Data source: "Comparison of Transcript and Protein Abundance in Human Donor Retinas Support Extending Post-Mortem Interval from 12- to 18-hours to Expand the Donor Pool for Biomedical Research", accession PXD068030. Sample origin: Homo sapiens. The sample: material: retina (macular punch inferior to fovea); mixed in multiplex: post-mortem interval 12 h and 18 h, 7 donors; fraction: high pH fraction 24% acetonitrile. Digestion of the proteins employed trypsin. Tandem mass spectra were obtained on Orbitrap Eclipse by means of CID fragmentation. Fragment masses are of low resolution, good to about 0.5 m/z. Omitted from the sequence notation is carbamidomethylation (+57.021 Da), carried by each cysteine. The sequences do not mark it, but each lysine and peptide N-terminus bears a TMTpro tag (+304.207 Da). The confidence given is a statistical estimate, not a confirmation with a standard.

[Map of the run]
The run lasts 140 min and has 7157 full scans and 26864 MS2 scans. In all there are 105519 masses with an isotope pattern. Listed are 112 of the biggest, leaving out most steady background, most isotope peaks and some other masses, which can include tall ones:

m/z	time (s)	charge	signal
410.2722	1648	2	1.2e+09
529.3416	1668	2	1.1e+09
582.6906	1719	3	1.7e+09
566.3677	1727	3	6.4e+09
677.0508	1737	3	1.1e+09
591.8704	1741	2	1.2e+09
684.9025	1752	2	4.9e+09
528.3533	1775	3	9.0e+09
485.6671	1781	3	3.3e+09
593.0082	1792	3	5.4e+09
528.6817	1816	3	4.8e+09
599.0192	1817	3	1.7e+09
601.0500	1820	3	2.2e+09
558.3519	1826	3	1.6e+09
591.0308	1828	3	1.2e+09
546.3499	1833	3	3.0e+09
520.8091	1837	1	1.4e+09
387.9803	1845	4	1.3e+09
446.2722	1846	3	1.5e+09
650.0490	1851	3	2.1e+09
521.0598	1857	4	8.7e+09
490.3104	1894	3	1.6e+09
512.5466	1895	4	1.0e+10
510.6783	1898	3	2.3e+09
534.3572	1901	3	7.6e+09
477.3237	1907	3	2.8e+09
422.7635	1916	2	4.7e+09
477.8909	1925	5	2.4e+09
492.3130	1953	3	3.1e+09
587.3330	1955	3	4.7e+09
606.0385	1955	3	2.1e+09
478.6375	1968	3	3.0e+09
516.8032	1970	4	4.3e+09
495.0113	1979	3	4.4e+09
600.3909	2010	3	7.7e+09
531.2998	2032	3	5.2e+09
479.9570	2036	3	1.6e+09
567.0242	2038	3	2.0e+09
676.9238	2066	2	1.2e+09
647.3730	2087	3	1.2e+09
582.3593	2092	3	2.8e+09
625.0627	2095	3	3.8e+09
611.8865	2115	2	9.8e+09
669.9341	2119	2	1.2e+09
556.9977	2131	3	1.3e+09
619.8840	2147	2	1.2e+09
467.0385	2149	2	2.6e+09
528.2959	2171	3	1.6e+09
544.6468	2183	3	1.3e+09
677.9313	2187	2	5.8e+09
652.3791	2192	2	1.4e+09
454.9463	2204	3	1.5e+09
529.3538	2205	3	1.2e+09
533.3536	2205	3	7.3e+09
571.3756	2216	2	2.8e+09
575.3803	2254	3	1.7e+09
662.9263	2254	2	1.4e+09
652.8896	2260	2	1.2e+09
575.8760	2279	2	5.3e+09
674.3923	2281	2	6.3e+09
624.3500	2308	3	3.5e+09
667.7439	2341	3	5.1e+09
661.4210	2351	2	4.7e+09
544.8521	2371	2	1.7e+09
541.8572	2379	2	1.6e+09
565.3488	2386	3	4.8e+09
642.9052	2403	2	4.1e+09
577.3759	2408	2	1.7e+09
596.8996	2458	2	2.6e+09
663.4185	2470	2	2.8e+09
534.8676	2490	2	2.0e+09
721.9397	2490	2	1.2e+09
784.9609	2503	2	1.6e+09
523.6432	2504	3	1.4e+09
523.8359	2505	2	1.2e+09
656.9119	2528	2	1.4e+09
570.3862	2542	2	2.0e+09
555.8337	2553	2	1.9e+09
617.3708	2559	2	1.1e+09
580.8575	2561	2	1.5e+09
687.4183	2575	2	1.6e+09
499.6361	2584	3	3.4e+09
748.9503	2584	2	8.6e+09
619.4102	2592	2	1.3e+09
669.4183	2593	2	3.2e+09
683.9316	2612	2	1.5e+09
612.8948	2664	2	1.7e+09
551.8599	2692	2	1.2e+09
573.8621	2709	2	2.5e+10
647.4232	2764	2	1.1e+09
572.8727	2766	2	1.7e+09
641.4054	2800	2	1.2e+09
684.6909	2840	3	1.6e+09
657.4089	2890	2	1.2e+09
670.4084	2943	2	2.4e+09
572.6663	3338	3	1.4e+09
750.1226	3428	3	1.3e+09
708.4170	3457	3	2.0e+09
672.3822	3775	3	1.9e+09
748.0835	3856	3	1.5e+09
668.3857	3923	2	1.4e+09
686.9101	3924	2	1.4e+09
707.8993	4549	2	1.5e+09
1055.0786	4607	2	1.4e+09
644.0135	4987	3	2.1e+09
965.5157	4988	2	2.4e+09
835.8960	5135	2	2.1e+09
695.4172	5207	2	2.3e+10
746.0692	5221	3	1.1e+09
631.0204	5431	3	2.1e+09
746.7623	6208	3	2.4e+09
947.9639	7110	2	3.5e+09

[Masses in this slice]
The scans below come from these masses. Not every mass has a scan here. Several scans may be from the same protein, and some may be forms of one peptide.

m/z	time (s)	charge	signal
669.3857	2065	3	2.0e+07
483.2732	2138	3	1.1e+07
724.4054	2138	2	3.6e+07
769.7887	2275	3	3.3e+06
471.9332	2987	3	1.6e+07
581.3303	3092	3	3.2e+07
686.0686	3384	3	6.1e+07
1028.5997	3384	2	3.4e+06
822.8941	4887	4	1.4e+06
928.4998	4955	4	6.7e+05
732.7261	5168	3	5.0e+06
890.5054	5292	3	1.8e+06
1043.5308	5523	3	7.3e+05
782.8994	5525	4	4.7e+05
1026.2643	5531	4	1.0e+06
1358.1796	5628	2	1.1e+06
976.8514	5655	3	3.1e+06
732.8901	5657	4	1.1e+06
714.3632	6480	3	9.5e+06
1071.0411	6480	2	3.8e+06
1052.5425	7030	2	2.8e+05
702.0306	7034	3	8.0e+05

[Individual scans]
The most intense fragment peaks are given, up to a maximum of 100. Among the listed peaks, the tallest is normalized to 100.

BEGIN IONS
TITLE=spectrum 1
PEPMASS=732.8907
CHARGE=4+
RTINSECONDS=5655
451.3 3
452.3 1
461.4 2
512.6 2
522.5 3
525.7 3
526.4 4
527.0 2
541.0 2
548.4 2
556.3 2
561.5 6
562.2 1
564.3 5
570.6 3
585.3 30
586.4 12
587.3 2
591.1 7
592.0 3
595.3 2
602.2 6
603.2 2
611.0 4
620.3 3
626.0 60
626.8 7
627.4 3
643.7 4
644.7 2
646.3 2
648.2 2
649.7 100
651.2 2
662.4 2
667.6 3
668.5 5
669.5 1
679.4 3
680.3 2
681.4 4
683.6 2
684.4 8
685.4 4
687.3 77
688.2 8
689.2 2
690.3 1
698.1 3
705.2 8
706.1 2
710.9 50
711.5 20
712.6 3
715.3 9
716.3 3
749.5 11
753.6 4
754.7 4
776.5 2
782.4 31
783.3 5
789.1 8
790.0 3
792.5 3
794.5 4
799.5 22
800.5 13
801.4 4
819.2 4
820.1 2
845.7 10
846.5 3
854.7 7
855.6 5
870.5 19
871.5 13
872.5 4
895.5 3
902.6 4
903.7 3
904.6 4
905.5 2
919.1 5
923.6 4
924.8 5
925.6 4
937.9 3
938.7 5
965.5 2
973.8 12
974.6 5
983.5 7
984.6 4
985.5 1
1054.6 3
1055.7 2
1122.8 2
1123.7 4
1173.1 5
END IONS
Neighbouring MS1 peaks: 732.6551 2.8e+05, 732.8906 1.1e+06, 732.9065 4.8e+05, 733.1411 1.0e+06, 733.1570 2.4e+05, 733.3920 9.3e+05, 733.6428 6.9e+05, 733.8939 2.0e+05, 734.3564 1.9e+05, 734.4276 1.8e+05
Candidate: TPAARPEDYEAALNAALADVPELAR, 90%
Source protein: 1,4-alpha-glucan-branching enzyme (GBE1, Q04446)
Interpreted peaks: 585.3 y5, 586.4 y5 isotope, 684.4 y6, 685.4 y6 isotope, 782.4 y7-NH3, 783.3 y7-NH3 isotope, 789.1 b12^2, 799.5 y7, 800.5 y7 isotope, 845.7 b13^2, 870.5 y8, 871.5 y8 isotope, 973.8 b16^2, 983.5 y9, 984.6 y9 isotope, 1054.6 y10, 1055.7 y10 isotope

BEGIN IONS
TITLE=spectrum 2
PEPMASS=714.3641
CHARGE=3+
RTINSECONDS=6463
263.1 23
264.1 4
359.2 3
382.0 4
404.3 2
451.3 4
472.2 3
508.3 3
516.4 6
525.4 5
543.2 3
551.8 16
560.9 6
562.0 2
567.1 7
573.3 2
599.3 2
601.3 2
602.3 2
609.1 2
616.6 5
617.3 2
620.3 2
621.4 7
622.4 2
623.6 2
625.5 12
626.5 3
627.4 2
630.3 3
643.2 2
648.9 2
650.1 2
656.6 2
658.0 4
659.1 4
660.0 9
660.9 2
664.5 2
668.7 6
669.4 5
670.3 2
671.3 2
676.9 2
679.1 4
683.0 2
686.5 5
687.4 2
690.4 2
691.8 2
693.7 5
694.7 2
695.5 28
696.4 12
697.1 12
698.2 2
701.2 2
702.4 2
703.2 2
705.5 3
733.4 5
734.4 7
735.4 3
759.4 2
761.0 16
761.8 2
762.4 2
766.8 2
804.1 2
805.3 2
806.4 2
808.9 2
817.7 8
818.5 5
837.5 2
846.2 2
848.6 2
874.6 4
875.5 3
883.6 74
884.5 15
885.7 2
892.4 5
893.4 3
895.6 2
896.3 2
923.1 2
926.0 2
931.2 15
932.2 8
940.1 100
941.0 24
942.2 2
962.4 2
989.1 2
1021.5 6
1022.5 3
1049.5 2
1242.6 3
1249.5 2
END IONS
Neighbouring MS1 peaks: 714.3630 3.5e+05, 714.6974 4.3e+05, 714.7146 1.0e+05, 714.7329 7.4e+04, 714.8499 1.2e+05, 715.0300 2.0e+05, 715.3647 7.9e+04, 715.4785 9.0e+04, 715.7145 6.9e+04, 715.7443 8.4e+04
Candidate: VTDIDNSAESAINMLPF, 90%
Source protein: Wolframin (WFS1, O76024)
Interpreted peaks: 263.1 y2, 404.3 b1, 551.8 b8-H2O^2, 620.3 b3, 621.4 y5, 622.4 y5 isotope, 625.5 b9^2, 660.0 b10-H2O^2, 695.5 b11-H2O^2, 733.4 b4, 734.4 y6, 735.4 y6 isotope, 761.0 b12^2, 805.3 y7, 817.7 b13^2, 848.6 b5, 883.6 b14^2, 892.4 y8, 893.4 y8 isotope, 931.2 b15-H2O^2, 940.1 b15^2, 962.4 b6, 1021.5 y9, 1022.5 y9 isotope

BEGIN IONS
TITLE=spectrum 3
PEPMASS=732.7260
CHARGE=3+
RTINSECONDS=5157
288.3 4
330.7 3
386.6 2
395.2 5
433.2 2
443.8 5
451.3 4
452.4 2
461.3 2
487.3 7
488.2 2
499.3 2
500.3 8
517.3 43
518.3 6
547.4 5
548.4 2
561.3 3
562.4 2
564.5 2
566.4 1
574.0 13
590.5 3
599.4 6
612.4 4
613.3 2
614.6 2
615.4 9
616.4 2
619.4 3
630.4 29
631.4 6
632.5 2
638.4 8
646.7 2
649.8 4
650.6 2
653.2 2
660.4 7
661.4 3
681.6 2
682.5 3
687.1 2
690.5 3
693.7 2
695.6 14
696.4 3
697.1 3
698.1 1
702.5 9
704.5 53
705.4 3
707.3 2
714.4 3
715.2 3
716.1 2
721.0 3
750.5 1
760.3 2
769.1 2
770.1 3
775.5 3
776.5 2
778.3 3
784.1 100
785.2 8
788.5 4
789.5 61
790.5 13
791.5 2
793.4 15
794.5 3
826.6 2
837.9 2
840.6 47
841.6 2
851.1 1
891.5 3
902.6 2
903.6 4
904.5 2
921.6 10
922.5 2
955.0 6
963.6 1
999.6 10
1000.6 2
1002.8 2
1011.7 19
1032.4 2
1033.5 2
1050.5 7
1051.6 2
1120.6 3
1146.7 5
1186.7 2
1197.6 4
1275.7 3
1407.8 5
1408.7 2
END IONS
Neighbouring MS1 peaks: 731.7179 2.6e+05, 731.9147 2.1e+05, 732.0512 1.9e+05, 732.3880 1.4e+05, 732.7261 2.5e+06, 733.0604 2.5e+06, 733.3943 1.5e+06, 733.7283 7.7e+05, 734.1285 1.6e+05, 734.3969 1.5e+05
Candidate: QNLEPLFEQYINN(+0.98)LR, 70% or QNLEPLFEQYIN(+0.98)NLR, 30%
The doubt is over which residue is modified.
Source protein: Keratin, type II cytoskeletal 6A (KRT6A, P02538) (or a close relative), a common contaminant
Interpreted peaks for the first candidate: 288.3 y2, 499.3 y4-H2O, 517.3 y4, 518.3 y4 isotope, 547.4 b2, 548.4 b2 isotope, 574.0 b7^2, 599.4 y9^2, 612.4 y5-H2O, 613.3 y5-H2O isotope, 630.4 y5, 631.4 y5 isotope, 638.4 b8^2, 660.4 b3, 661.4 b3 isotope, 695.6 y11-H2O^2, 702.5 b9^2, 704.5 y11^2, 769.1 y12^2, 784.1 b10^2, 789.5 b4, 790.5 b4 isotope, 793.4 y6, 794.5 y6 isotope, 840.6 b11^2, 921.6 y7, 922.5 y7 isotope, 955.0 b13^2, 999.6 b6, 1000.6 b6 isotope, 1011.7 b14^2, 1050.5 y8, 1051.6 y8 isotope, 1146.7 b7, 1197.6 y9, 1275.7 b8, 1407.8 y11, 1408.7 y11 isotope

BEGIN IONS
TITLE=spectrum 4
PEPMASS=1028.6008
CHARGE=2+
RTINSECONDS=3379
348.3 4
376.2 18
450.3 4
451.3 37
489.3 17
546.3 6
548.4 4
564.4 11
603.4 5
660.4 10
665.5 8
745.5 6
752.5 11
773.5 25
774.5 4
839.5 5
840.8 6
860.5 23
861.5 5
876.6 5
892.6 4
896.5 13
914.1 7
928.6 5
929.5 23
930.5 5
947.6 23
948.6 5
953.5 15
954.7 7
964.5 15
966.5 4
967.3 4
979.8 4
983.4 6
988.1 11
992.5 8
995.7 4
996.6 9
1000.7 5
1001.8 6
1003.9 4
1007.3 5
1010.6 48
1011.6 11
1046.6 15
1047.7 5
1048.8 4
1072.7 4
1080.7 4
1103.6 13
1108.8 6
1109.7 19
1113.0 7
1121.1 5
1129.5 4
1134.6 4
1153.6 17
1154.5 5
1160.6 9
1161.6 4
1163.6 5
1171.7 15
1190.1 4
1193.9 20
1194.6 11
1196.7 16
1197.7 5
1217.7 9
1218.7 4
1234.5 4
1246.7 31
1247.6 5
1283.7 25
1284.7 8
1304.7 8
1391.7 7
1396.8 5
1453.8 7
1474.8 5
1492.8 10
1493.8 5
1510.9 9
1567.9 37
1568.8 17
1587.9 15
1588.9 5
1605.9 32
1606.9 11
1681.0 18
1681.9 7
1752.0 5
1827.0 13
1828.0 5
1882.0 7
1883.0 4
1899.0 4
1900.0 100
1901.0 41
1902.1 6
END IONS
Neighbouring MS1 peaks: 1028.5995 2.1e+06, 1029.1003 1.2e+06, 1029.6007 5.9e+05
Candidate: AIGGGLSSVGGGSSTIK, 99%
Source protein: Keratin, type II cytoskeletal 6A (KRT6A, P02538) (or a close relative), a common contaminant
Interpreted peaks: 348.3 a1, 376.2 b1, 451.3 y1, 489.3 b2, 564.4 y2, 603.4 b4, 660.4 b5, 665.5 y3, 745.5 a6, 752.5 y4, 773.5 b6, 774.5 b6 isotope, 839.5 y5, 860.5 b7, 861.5 b7 isotope, 896.5 y6, 929.5 b8-H2O, 930.5 b8-H2O isotope, 947.6 b8, 948.6 b8 isotope, 953.5 y7, 992.5 y8-H2O, 1010.6 y8, 1011.6 y8 isotope, 1046.6 b9, 1047.7 b9 isotope, 1103.6 b10, 1109.7 y9, 1160.6 b11, 1161.6 b11 isotope, 1196.7 y10, 1197.7 y10 isotope, 1217.7 b12, 1218.7 b12 isotope, 1283.7 y11, 1284.7 y11 isotope, 1304.7 b13, 1391.7 b14, 1396.8 y12, 1453.8 y13, 1474.8 b15-H2O, 1492.8 b15, 1510.9 y14, 1567.9 y15, 1568.8 y15 isotope, 1587.9 b16-H2O, 1588.9 b16-H2O isotope, 1605.9 b16, 1606.9 b16 isotope, 1681.0 y16, 1681.9 y16 isotope

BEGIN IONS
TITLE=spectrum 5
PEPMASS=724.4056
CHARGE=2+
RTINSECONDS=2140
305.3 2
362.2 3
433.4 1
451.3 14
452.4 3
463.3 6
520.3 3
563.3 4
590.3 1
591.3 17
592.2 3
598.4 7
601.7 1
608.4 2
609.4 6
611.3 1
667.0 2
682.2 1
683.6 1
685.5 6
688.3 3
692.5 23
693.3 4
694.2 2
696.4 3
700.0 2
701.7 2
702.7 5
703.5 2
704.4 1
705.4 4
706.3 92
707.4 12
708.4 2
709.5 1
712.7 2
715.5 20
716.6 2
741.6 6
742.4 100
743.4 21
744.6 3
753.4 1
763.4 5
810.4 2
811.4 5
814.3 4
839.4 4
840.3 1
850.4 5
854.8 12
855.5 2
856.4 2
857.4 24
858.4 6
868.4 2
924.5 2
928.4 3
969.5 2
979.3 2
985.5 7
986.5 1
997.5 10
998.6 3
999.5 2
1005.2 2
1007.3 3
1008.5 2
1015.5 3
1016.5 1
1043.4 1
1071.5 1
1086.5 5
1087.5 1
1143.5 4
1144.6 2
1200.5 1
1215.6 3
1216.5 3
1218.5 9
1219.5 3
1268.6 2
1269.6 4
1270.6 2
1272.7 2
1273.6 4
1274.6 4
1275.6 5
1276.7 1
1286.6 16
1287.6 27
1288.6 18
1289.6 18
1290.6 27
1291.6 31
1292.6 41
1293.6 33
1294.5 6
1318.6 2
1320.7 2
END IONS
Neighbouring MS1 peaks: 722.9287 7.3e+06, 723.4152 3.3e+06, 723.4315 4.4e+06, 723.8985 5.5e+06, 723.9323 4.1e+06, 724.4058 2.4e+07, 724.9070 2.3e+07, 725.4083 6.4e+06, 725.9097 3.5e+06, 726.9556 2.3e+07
Candidate: GAFSNSEK, 85%
Source protein: Neuroepithelial cell-transforming gene 1 protein (NET1, Q7Z628)
Interpreted peaks: 362.2 b1, 451.3 y1, 452.4 y1 isotope, 715.5 prec-H2O^2, 997.5 b7, 1015.5 y6, 1016.5 y6 isotope, 1086.5 y7, 1087.5 y7 isotope

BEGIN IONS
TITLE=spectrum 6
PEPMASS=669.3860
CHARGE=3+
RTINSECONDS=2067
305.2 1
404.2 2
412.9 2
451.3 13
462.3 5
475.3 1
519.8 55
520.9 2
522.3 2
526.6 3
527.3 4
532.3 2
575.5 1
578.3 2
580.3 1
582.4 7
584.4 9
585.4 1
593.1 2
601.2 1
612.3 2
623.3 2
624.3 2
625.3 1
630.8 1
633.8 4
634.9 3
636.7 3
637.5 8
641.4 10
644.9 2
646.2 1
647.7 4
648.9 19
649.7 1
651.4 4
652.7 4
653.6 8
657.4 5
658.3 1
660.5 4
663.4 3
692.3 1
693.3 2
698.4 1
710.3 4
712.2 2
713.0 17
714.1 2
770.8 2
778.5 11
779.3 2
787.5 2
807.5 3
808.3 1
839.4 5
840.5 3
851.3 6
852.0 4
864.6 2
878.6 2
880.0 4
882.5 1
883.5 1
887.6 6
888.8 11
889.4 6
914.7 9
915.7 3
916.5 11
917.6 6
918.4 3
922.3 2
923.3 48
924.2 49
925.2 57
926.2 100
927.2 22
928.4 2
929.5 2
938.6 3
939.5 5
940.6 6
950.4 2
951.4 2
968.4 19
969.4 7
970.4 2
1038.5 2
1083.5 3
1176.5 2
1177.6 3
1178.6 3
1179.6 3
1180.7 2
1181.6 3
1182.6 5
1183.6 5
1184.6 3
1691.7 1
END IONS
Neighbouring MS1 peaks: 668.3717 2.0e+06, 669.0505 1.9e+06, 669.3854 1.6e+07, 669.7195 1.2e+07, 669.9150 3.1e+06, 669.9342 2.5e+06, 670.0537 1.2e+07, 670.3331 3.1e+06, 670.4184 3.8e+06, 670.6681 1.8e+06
Candidate: SKVDEEQMK, 99%
Source protein: X-ray repair cross-complementing protein 5 (XRCC5, P13010)
Interpreted peaks: 451.3 y1, 462.3 b3^2, 519.8 b4^2, 582.4 y2, 584.4 b5^2, 648.9 b6^2, 693.3 y3-NH3, 710.3 y3, 713.0 b7^2, 778.5 b8^2, 807.5 b2-NH3, 808.3 b2-NH3 isotope, 839.4 y4, 923.3 b3, 950.4 y5-H2O, 951.4 y5-H2O isotope, 968.4 y5, 969.4 y5 isotope, 1038.5 b4, 1083.5 y6, 1182.6 y7, 1183.6 y7 isotope

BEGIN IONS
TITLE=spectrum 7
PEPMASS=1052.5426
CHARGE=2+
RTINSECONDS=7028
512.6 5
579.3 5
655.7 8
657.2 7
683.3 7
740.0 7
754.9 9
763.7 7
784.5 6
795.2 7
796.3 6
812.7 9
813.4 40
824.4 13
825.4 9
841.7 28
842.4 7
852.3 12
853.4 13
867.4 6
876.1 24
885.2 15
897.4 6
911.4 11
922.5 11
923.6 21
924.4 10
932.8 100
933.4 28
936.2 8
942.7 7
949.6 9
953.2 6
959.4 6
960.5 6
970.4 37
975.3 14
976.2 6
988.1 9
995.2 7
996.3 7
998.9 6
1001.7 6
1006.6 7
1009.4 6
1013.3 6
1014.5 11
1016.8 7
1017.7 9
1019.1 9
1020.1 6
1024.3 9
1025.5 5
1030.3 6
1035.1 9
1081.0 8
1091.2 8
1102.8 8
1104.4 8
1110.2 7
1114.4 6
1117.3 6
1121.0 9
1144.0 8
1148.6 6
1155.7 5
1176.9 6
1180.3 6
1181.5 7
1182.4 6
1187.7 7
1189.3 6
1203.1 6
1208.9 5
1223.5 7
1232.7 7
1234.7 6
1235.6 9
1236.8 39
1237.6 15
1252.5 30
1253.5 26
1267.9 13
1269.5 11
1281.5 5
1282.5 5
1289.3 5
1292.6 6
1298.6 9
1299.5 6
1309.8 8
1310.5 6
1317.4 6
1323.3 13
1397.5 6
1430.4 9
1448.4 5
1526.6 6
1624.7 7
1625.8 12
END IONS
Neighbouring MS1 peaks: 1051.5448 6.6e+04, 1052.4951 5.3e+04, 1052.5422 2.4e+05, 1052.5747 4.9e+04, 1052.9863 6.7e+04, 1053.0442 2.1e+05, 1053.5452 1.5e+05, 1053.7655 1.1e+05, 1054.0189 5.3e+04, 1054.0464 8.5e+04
Candidate: SADFVVESIGSEVGSLGF, 85%
Source protein: Filamin-B (FLNB, O75369)
Interpreted peaks: 579.3 y6, 795.2 y8, 824.4 b5, 852.3 y9, 923.6 b6, 924.4 b6 isotope, 1181.5 y12, 1182.4 y12 isotope, 1234.7 b9-H2O, 1252.5 b9, 1253.5 b9 isotope, 1309.8 b10, 1526.6 y15, 1624.7 b13

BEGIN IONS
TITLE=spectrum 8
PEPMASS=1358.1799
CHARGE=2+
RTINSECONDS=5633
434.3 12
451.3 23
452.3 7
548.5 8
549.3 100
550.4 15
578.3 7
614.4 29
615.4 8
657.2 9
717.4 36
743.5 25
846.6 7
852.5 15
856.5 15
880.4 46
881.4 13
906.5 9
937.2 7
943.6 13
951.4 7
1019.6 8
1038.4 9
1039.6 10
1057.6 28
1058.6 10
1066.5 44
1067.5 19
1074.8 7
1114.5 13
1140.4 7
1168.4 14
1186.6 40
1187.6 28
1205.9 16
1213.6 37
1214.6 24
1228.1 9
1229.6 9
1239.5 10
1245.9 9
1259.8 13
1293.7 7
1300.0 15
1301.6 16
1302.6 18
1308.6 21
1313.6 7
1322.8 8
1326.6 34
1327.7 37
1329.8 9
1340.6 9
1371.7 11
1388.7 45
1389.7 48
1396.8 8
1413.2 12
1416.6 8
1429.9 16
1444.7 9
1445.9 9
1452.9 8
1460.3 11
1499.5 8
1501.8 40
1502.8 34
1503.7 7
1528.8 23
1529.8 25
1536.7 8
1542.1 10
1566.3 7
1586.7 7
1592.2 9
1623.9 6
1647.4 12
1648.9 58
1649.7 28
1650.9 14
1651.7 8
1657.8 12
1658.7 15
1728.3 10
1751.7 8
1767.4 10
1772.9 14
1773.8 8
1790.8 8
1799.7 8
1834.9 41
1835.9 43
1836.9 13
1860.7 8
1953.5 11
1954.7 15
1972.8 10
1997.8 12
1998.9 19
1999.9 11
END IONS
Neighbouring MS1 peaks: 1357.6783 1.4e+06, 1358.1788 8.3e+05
Candidate: EDPAYWFLSDENSLEYK with an M+1 precursor, 99%
Source protein: SURP and G-patch domain-containing protein 2 (SUGP2, Q8IX01)
Interpreted peaks: 434.3 b1, 451.3 y1, 452.3 y1 isotope, 549.3 b2, 550.4 b2 isotope, 614.4 y2, 615.4 y2 isotope, 717.4 b4, 743.5 y3, 852.5 a5, 856.5 y4, 880.4 b5, 881.4 b5 isotope, 943.6 y5, 1039.6 y6-H2O, 1057.6 y6, 1058.6 y6 isotope, 1066.5 b6, 1067.5 b6 isotope, 1186.6 y7, 1187.6 y7 isotope, 1213.6 b7, 1214.6 b7 isotope, 1301.6 y8, 1308.6 b8-H2O, 1326.6 b8, 1371.7 y9-NH3, 1388.7 y9, 1389.7 y9 isotope, 1396.8 b9-NH3, 1501.8 y10, 1502.8 y10 isotope, 1528.8 b10, 1529.8 b10 isotope, 1648.9 y11, 1649.7 y11 isotope, 1657.8 b11, 1658.7 b11 isotope, 1834.9 y12, 1835.9 y12 isotope, 1997.8 y13, 1998.9 y13 isotope

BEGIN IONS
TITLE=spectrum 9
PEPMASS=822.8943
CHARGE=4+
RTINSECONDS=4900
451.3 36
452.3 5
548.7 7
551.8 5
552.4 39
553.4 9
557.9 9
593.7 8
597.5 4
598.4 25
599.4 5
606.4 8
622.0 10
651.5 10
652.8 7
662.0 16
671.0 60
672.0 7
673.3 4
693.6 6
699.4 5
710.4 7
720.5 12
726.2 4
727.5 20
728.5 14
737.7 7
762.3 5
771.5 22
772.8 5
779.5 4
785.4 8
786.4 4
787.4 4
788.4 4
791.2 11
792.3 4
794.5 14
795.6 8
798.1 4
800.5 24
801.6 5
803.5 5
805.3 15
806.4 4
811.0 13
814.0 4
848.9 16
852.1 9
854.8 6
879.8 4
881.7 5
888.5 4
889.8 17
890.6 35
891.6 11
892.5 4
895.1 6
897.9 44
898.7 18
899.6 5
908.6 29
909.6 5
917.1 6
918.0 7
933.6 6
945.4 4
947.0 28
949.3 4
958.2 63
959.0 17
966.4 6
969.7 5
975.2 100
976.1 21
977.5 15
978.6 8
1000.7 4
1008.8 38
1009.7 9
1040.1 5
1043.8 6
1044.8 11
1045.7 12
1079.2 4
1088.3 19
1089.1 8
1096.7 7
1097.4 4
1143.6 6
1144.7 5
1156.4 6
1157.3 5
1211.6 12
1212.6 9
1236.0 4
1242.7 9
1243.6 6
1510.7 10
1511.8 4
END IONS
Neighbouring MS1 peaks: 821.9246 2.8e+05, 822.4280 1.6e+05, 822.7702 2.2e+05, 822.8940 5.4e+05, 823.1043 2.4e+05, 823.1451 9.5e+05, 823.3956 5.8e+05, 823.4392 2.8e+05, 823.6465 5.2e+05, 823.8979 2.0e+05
Candidate: EGDNVNYDWIHWDPEHSYEFK, 99%
Source protein: 1,4-alpha-glucan-branching enzyme (GBE1, Q04446)
Interpreted peaks: 451.3 y1, 452.3 y1 isotope, 557.9 y6^2, 593.7 y11^3, 598.4 y2, 599.4 y2 isotope, 671.0 y8^2, 710.4 y3-NH3, 720.5 b4, 727.5 y3, 771.5 b16^3, 800.5 b17^3, 889.8 y11^2, 890.6 y4, 891.6 y4 isotope, 897.9 b19^3, 908.6 b12-H2O^2, 975.2 b13^2, 977.5 y5, 978.6 y5 isotope, 1088.3 b15^2 or y14-H2O^2, 1211.6 b8, 1212.6 b8 isotope, 1510.7 b10, 1511.8 b10 isotope

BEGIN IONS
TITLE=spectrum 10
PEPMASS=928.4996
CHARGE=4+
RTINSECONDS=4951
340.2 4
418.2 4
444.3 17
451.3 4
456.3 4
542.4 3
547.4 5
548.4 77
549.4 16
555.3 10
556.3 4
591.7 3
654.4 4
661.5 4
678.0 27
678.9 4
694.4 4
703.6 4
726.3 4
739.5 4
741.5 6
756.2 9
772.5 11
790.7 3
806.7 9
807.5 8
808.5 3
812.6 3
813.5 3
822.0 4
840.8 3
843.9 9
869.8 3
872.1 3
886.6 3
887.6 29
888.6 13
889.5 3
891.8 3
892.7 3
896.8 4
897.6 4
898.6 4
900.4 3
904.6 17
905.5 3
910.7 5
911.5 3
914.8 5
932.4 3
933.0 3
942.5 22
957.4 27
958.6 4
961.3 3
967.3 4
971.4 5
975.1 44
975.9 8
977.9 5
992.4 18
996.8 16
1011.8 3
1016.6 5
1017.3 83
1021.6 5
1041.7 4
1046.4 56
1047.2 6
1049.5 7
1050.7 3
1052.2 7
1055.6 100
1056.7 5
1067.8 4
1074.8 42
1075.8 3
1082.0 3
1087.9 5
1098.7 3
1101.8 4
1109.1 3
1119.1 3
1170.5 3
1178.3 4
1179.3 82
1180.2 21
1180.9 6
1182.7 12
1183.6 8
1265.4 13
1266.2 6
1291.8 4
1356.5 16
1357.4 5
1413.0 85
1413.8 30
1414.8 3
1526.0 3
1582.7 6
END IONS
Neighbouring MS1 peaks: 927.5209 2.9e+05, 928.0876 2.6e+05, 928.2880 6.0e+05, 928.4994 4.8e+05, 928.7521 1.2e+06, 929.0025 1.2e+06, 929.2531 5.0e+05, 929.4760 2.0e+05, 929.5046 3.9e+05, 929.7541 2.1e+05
Candidate: LPEQPVDVPSEIADSSMTRPQELPELPK, 99%
Source protein: Protein SON (SON, P18583)
Interpreted peaks: 418.2 b1, 444.3 y5^2, 451.3 y1, 548.4 y2, 549.4 y2 isotope, 661.5 y3, 678.0 y9^2 or y15^3, 756.2 y10^2, 772.5 b4, 806.7 y11^2, 843.9 y20^3, 887.6 y5, 888.6 y5 isotope, 1016.6 y15^2, 1052.2 y16^2, 1179.3 b19^2, 1182.7 b8, 1183.6 b8 isotope, 1265.4 y20^2, 1291.8 b21^2, 1356.5 b22^2, 1413.0 b23^2

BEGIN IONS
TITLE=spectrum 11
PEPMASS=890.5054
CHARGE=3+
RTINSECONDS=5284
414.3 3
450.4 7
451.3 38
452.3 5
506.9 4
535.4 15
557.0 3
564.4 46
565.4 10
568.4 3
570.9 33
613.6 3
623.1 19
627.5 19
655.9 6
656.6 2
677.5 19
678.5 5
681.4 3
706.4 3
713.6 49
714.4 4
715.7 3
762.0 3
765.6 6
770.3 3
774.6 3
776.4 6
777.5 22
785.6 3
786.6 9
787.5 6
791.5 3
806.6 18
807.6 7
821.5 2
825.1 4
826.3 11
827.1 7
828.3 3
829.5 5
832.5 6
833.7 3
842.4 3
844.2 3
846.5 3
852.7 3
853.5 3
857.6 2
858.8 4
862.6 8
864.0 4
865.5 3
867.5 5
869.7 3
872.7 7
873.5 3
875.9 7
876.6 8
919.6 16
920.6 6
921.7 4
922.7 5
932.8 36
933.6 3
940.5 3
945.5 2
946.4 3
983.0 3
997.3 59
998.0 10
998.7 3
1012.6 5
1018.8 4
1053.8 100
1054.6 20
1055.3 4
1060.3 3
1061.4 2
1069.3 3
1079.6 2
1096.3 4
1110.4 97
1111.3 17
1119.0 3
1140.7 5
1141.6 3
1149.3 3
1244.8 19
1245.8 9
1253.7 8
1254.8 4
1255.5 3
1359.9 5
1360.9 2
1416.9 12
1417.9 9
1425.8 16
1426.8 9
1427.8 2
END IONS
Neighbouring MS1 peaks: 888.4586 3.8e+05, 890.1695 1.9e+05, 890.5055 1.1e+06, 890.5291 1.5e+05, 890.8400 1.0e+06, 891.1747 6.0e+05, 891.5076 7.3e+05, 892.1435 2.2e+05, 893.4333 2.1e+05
Candidate: HEAGEALGAIGDPEVLEILK, 99%
Source protein: Deoxyhypusine hydroxylase (DOHH, Q9BU89)
Interpreted peaks: 414.3 a1, 451.3 y1, 452.3 y1 isotope, 535.4 b8^2, 564.4 y2, 565.4 y2 isotope, 570.9 b9^2, 623.1 y8^2, 627.5 b10^2, 655.9 b11^2, 677.5 y3, 678.5 y3 isotope, 681.4 b4-H2O, 713.6 b12^2, 762.0 b13^2, 765.6 y11^2, 806.6 y4, 807.6 y4 isotope, 826.3 b14^2, 829.5 y13^2, 875.9 b15^2, 919.6 y5, 920.6 y5 isotope, 932.8 b16^2, 997.3 b17^2, 1012.6 b7, 1018.8 y6, 1053.8 b18^2, 1110.4 b19^2, 1140.7 b9, 1141.6 b9 isotope, 1244.8 y8, 1245.8 y8 isotope, 1253.7 b10, 1254.8 b10 isotope, 1359.9 y9, 1360.9 y9 isotope, 1416.9 y10, 1417.9 y10 isotope, 1425.8 b12, 1426.8 b12 isotope

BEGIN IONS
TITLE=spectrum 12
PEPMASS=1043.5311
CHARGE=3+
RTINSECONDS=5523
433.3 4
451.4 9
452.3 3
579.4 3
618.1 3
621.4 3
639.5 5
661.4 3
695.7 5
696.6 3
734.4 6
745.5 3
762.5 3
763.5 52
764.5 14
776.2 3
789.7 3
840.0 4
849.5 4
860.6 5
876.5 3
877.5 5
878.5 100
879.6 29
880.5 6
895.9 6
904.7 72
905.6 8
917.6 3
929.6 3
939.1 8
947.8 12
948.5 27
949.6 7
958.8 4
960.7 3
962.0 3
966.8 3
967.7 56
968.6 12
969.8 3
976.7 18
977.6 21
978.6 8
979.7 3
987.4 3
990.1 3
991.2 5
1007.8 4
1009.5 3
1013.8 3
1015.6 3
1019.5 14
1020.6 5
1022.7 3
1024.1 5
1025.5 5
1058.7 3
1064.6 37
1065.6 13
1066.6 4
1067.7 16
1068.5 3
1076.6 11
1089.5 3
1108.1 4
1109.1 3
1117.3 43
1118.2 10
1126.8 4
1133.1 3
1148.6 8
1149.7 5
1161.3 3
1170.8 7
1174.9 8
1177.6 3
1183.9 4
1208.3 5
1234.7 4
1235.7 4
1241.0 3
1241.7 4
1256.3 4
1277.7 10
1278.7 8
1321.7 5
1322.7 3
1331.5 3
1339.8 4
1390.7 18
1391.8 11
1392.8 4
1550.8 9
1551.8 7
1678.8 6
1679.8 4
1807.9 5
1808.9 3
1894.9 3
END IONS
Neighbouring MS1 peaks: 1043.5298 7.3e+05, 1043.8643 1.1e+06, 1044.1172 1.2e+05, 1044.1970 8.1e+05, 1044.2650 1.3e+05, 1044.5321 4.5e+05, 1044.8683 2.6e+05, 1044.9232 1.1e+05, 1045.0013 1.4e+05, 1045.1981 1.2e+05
Candidate: QGMLDVAEELCQESGLSVDPSQK, 99%
Source protein: E3 ubiquitin-protein transferase RMND5A (RMND5A, Q9H871)
Interpreted peaks: 451.4 y1, 452.3 y1 isotope, 579.4 y2, 621.4 b3, 661.4 y10^2, 734.4 b4, 745.5 y4-H2O, 763.5 y4, 764.5 y4 isotope, 840.0 b12^2, 849.5 b5, 860.6 y5-H2O, 878.5 y5, 879.6 y5 isotope, 904.7 b13^2, 939.1 b14-H2O^2, 947.8 b14^2, 948.5 b6, 949.6 b6 isotope, 967.7 b15-H2O^2, 976.7 b15^2, 977.6 y6, 978.6 y6 isotope, 991.2 y15^2, 1019.5 b7, 1020.6 b7 isotope, 1064.6 y7, 1065.6 y7 isotope, 1067.7 b17-H2O^2, 1076.6 b17^2, 1117.3 b18-H2O^2, 1148.6 b8, 1149.7 b8 isotope, 1234.7 y9, 1235.7 y9 isotope, 1277.7 b9, 1278.7 b9 isotope, 1321.7 y10, 1322.7 y10 isotope, 1390.7 b10, 1391.8 b10 isotope, 1550.8 b11, 1551.8 b11 isotope, 1678.8 b12, 1679.8 b12 isotope, 1807.9 b13, 1808.9 b13 isotope, 1894.9 b14

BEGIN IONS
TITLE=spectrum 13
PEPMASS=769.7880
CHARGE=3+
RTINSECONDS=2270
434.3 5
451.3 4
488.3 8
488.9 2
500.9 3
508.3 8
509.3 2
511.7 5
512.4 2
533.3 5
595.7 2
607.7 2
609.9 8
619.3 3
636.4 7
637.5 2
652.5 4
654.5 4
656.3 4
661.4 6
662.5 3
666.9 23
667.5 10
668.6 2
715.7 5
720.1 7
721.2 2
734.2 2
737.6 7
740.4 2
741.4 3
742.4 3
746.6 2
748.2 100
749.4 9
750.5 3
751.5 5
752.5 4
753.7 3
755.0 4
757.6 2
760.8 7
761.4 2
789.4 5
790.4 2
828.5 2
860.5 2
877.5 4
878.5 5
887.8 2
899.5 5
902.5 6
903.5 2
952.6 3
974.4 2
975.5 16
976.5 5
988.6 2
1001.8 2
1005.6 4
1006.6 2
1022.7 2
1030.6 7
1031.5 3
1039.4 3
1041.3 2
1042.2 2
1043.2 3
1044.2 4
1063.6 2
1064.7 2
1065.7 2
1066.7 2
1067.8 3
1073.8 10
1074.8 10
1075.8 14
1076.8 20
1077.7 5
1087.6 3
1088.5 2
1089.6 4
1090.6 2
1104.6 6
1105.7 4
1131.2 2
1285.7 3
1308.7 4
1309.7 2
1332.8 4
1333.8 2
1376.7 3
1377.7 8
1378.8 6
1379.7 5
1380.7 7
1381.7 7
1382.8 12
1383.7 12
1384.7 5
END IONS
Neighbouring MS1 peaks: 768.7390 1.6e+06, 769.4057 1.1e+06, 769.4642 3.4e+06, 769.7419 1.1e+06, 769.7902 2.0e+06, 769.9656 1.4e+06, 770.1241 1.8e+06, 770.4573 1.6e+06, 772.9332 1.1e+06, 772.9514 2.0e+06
Candidate: VEGKPVNPPESNK, 99%
Source protein: Trafficking protein particle complex subunit 9 (TRAPPC9, Q96Q05)
Interpreted peaks: 451.3 y1, 488.3 y6^2, 533.3 b2, 652.5 y3, 666.9 b7^2, 878.5 y5, 975.5 y6, 976.5 y6 isotope, 1022.7 b4, 1089.6 y7, 1090.6 y7 isotope, 1285.7 y9, 1332.8 b7, 1333.8 b7 isotope

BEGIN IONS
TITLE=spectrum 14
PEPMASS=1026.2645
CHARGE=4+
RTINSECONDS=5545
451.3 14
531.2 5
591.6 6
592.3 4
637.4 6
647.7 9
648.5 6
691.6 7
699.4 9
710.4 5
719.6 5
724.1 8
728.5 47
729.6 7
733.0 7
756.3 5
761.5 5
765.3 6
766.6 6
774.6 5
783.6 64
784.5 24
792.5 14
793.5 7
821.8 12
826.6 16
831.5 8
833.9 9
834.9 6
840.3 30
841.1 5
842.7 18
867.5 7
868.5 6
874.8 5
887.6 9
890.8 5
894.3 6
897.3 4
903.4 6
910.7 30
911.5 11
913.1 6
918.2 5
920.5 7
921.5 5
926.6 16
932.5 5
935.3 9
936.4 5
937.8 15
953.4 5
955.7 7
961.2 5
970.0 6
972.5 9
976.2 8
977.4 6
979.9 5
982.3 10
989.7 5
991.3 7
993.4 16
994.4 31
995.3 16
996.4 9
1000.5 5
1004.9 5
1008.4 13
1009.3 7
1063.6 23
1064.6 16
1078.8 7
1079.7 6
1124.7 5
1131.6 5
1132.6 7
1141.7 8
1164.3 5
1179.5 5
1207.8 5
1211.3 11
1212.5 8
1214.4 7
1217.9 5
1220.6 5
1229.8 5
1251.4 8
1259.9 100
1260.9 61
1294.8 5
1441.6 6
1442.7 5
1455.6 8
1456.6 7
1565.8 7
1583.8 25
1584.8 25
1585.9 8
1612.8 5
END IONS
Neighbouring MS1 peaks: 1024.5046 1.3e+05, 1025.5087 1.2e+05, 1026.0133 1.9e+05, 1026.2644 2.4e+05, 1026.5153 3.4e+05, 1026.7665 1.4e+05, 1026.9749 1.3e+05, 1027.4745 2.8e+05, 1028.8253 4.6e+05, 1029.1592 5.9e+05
Candidate: AEDLDFWLSTTPPPAPAPAPAPVPSTDECEDAK with an M+1 precursor, 90%
Source protein: Isoform 2 of AP-3 complex subunit delta-1 (AP3D1, O14617-2)
Interpreted peaks: 451.3 y1, 592.3 a3, 637.4 y3, 728.5 y10^2, 766.6 y4, 792.5 b11^2, 826.6 y12^2, 910.7 y14^2, 926.6 y5, 994.4 y16^2, 1211.3 y21^2, 1259.9 y22^2, 1294.8 b8, 1455.6 y10, 1456.6 y10 isotope, 1565.8 b11-H2O, 1583.8 b11, 1584.8 b11 isotope

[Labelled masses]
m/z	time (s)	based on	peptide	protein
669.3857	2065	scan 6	SKVDEEQMK	XRCC5
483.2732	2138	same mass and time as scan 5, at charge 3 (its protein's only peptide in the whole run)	GAFSNSEK	NET1 (rests on one peptide)
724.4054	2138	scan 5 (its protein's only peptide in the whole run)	GAFSNSEK	NET1 (rests on one peptide)
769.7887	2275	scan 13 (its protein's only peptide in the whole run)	VEGKPVNPPESNK	TRAPPC9 (rests on one peptide)
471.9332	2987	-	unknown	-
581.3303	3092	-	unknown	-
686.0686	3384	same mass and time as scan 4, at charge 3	AIGGGLSSVGGGSSTIK	KRT6A (or a close relative), a contaminant
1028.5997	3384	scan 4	AIGGGLSSVGGGSSTIK	KRT6A (or a close relative), a contaminant
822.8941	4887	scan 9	EGDNVNYDWIHWDPEHSYEFK	GBE1
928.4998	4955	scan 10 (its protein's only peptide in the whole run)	LPEQPVDVPSEIADSSMTRPQELPELPK	SON (rests on one peptide)
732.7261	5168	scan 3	QNLEPLFEQYINN(+0.98)LR (site uncertain)	KRT6A (or a close relative), a contaminant
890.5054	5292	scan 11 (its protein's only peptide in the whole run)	HEAGEALGAIGDPEVLEILK	DOHH (rests on one peptide)
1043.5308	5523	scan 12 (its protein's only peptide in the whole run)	QGMLDVAEELCQESGLSVDPSQK	RMND5A (rests on one peptide)
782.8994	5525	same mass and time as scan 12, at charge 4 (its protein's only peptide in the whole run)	QGMLDVAEELCQESGLSVDPSQK	RMND5A (rests on one peptide)
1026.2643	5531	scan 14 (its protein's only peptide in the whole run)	AEDLDFWLSTTPPPAPAPAPAPVPSTDECEDAK with an M+1 precursor	AP3D1 (rests on one peptide)
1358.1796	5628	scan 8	EDPAYWFLSDENSLEYK with an M+1 precursor	SUGP2
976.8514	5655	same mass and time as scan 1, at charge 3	TPAARPEDYEAALNAALADVPELAR	GBE1
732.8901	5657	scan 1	TPAARPEDYEAALNAALADVPELAR	GBE1
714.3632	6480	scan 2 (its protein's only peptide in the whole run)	VTDIDNSAESAINMLPF	WFS1 (rests on one peptide)
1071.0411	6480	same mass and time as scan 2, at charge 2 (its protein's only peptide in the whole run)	VTDIDNSAESAINMLPF	WFS1 (rests on one peptide)
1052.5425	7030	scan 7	SADFVVESIGSEVGSLGF	FLNB
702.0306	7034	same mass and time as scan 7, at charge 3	SADFVVESIGSEVGSLGF	FLNB

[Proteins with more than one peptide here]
- Scans 1 and 9: 2 peptides of 1,4-alpha-glucan-branching enzyme (GBE1, Q04446). These scans cover residues 6-30 and 167-187 of its 702 residues.
- Scans 3 and 4: 2 peptides of Keratin, type II cytoskeletal 6A (KRT6A, P02538), a common contaminant. These scans cover residues 208-222 and 534-550 of its 564 residues. Each could also come from a close relative.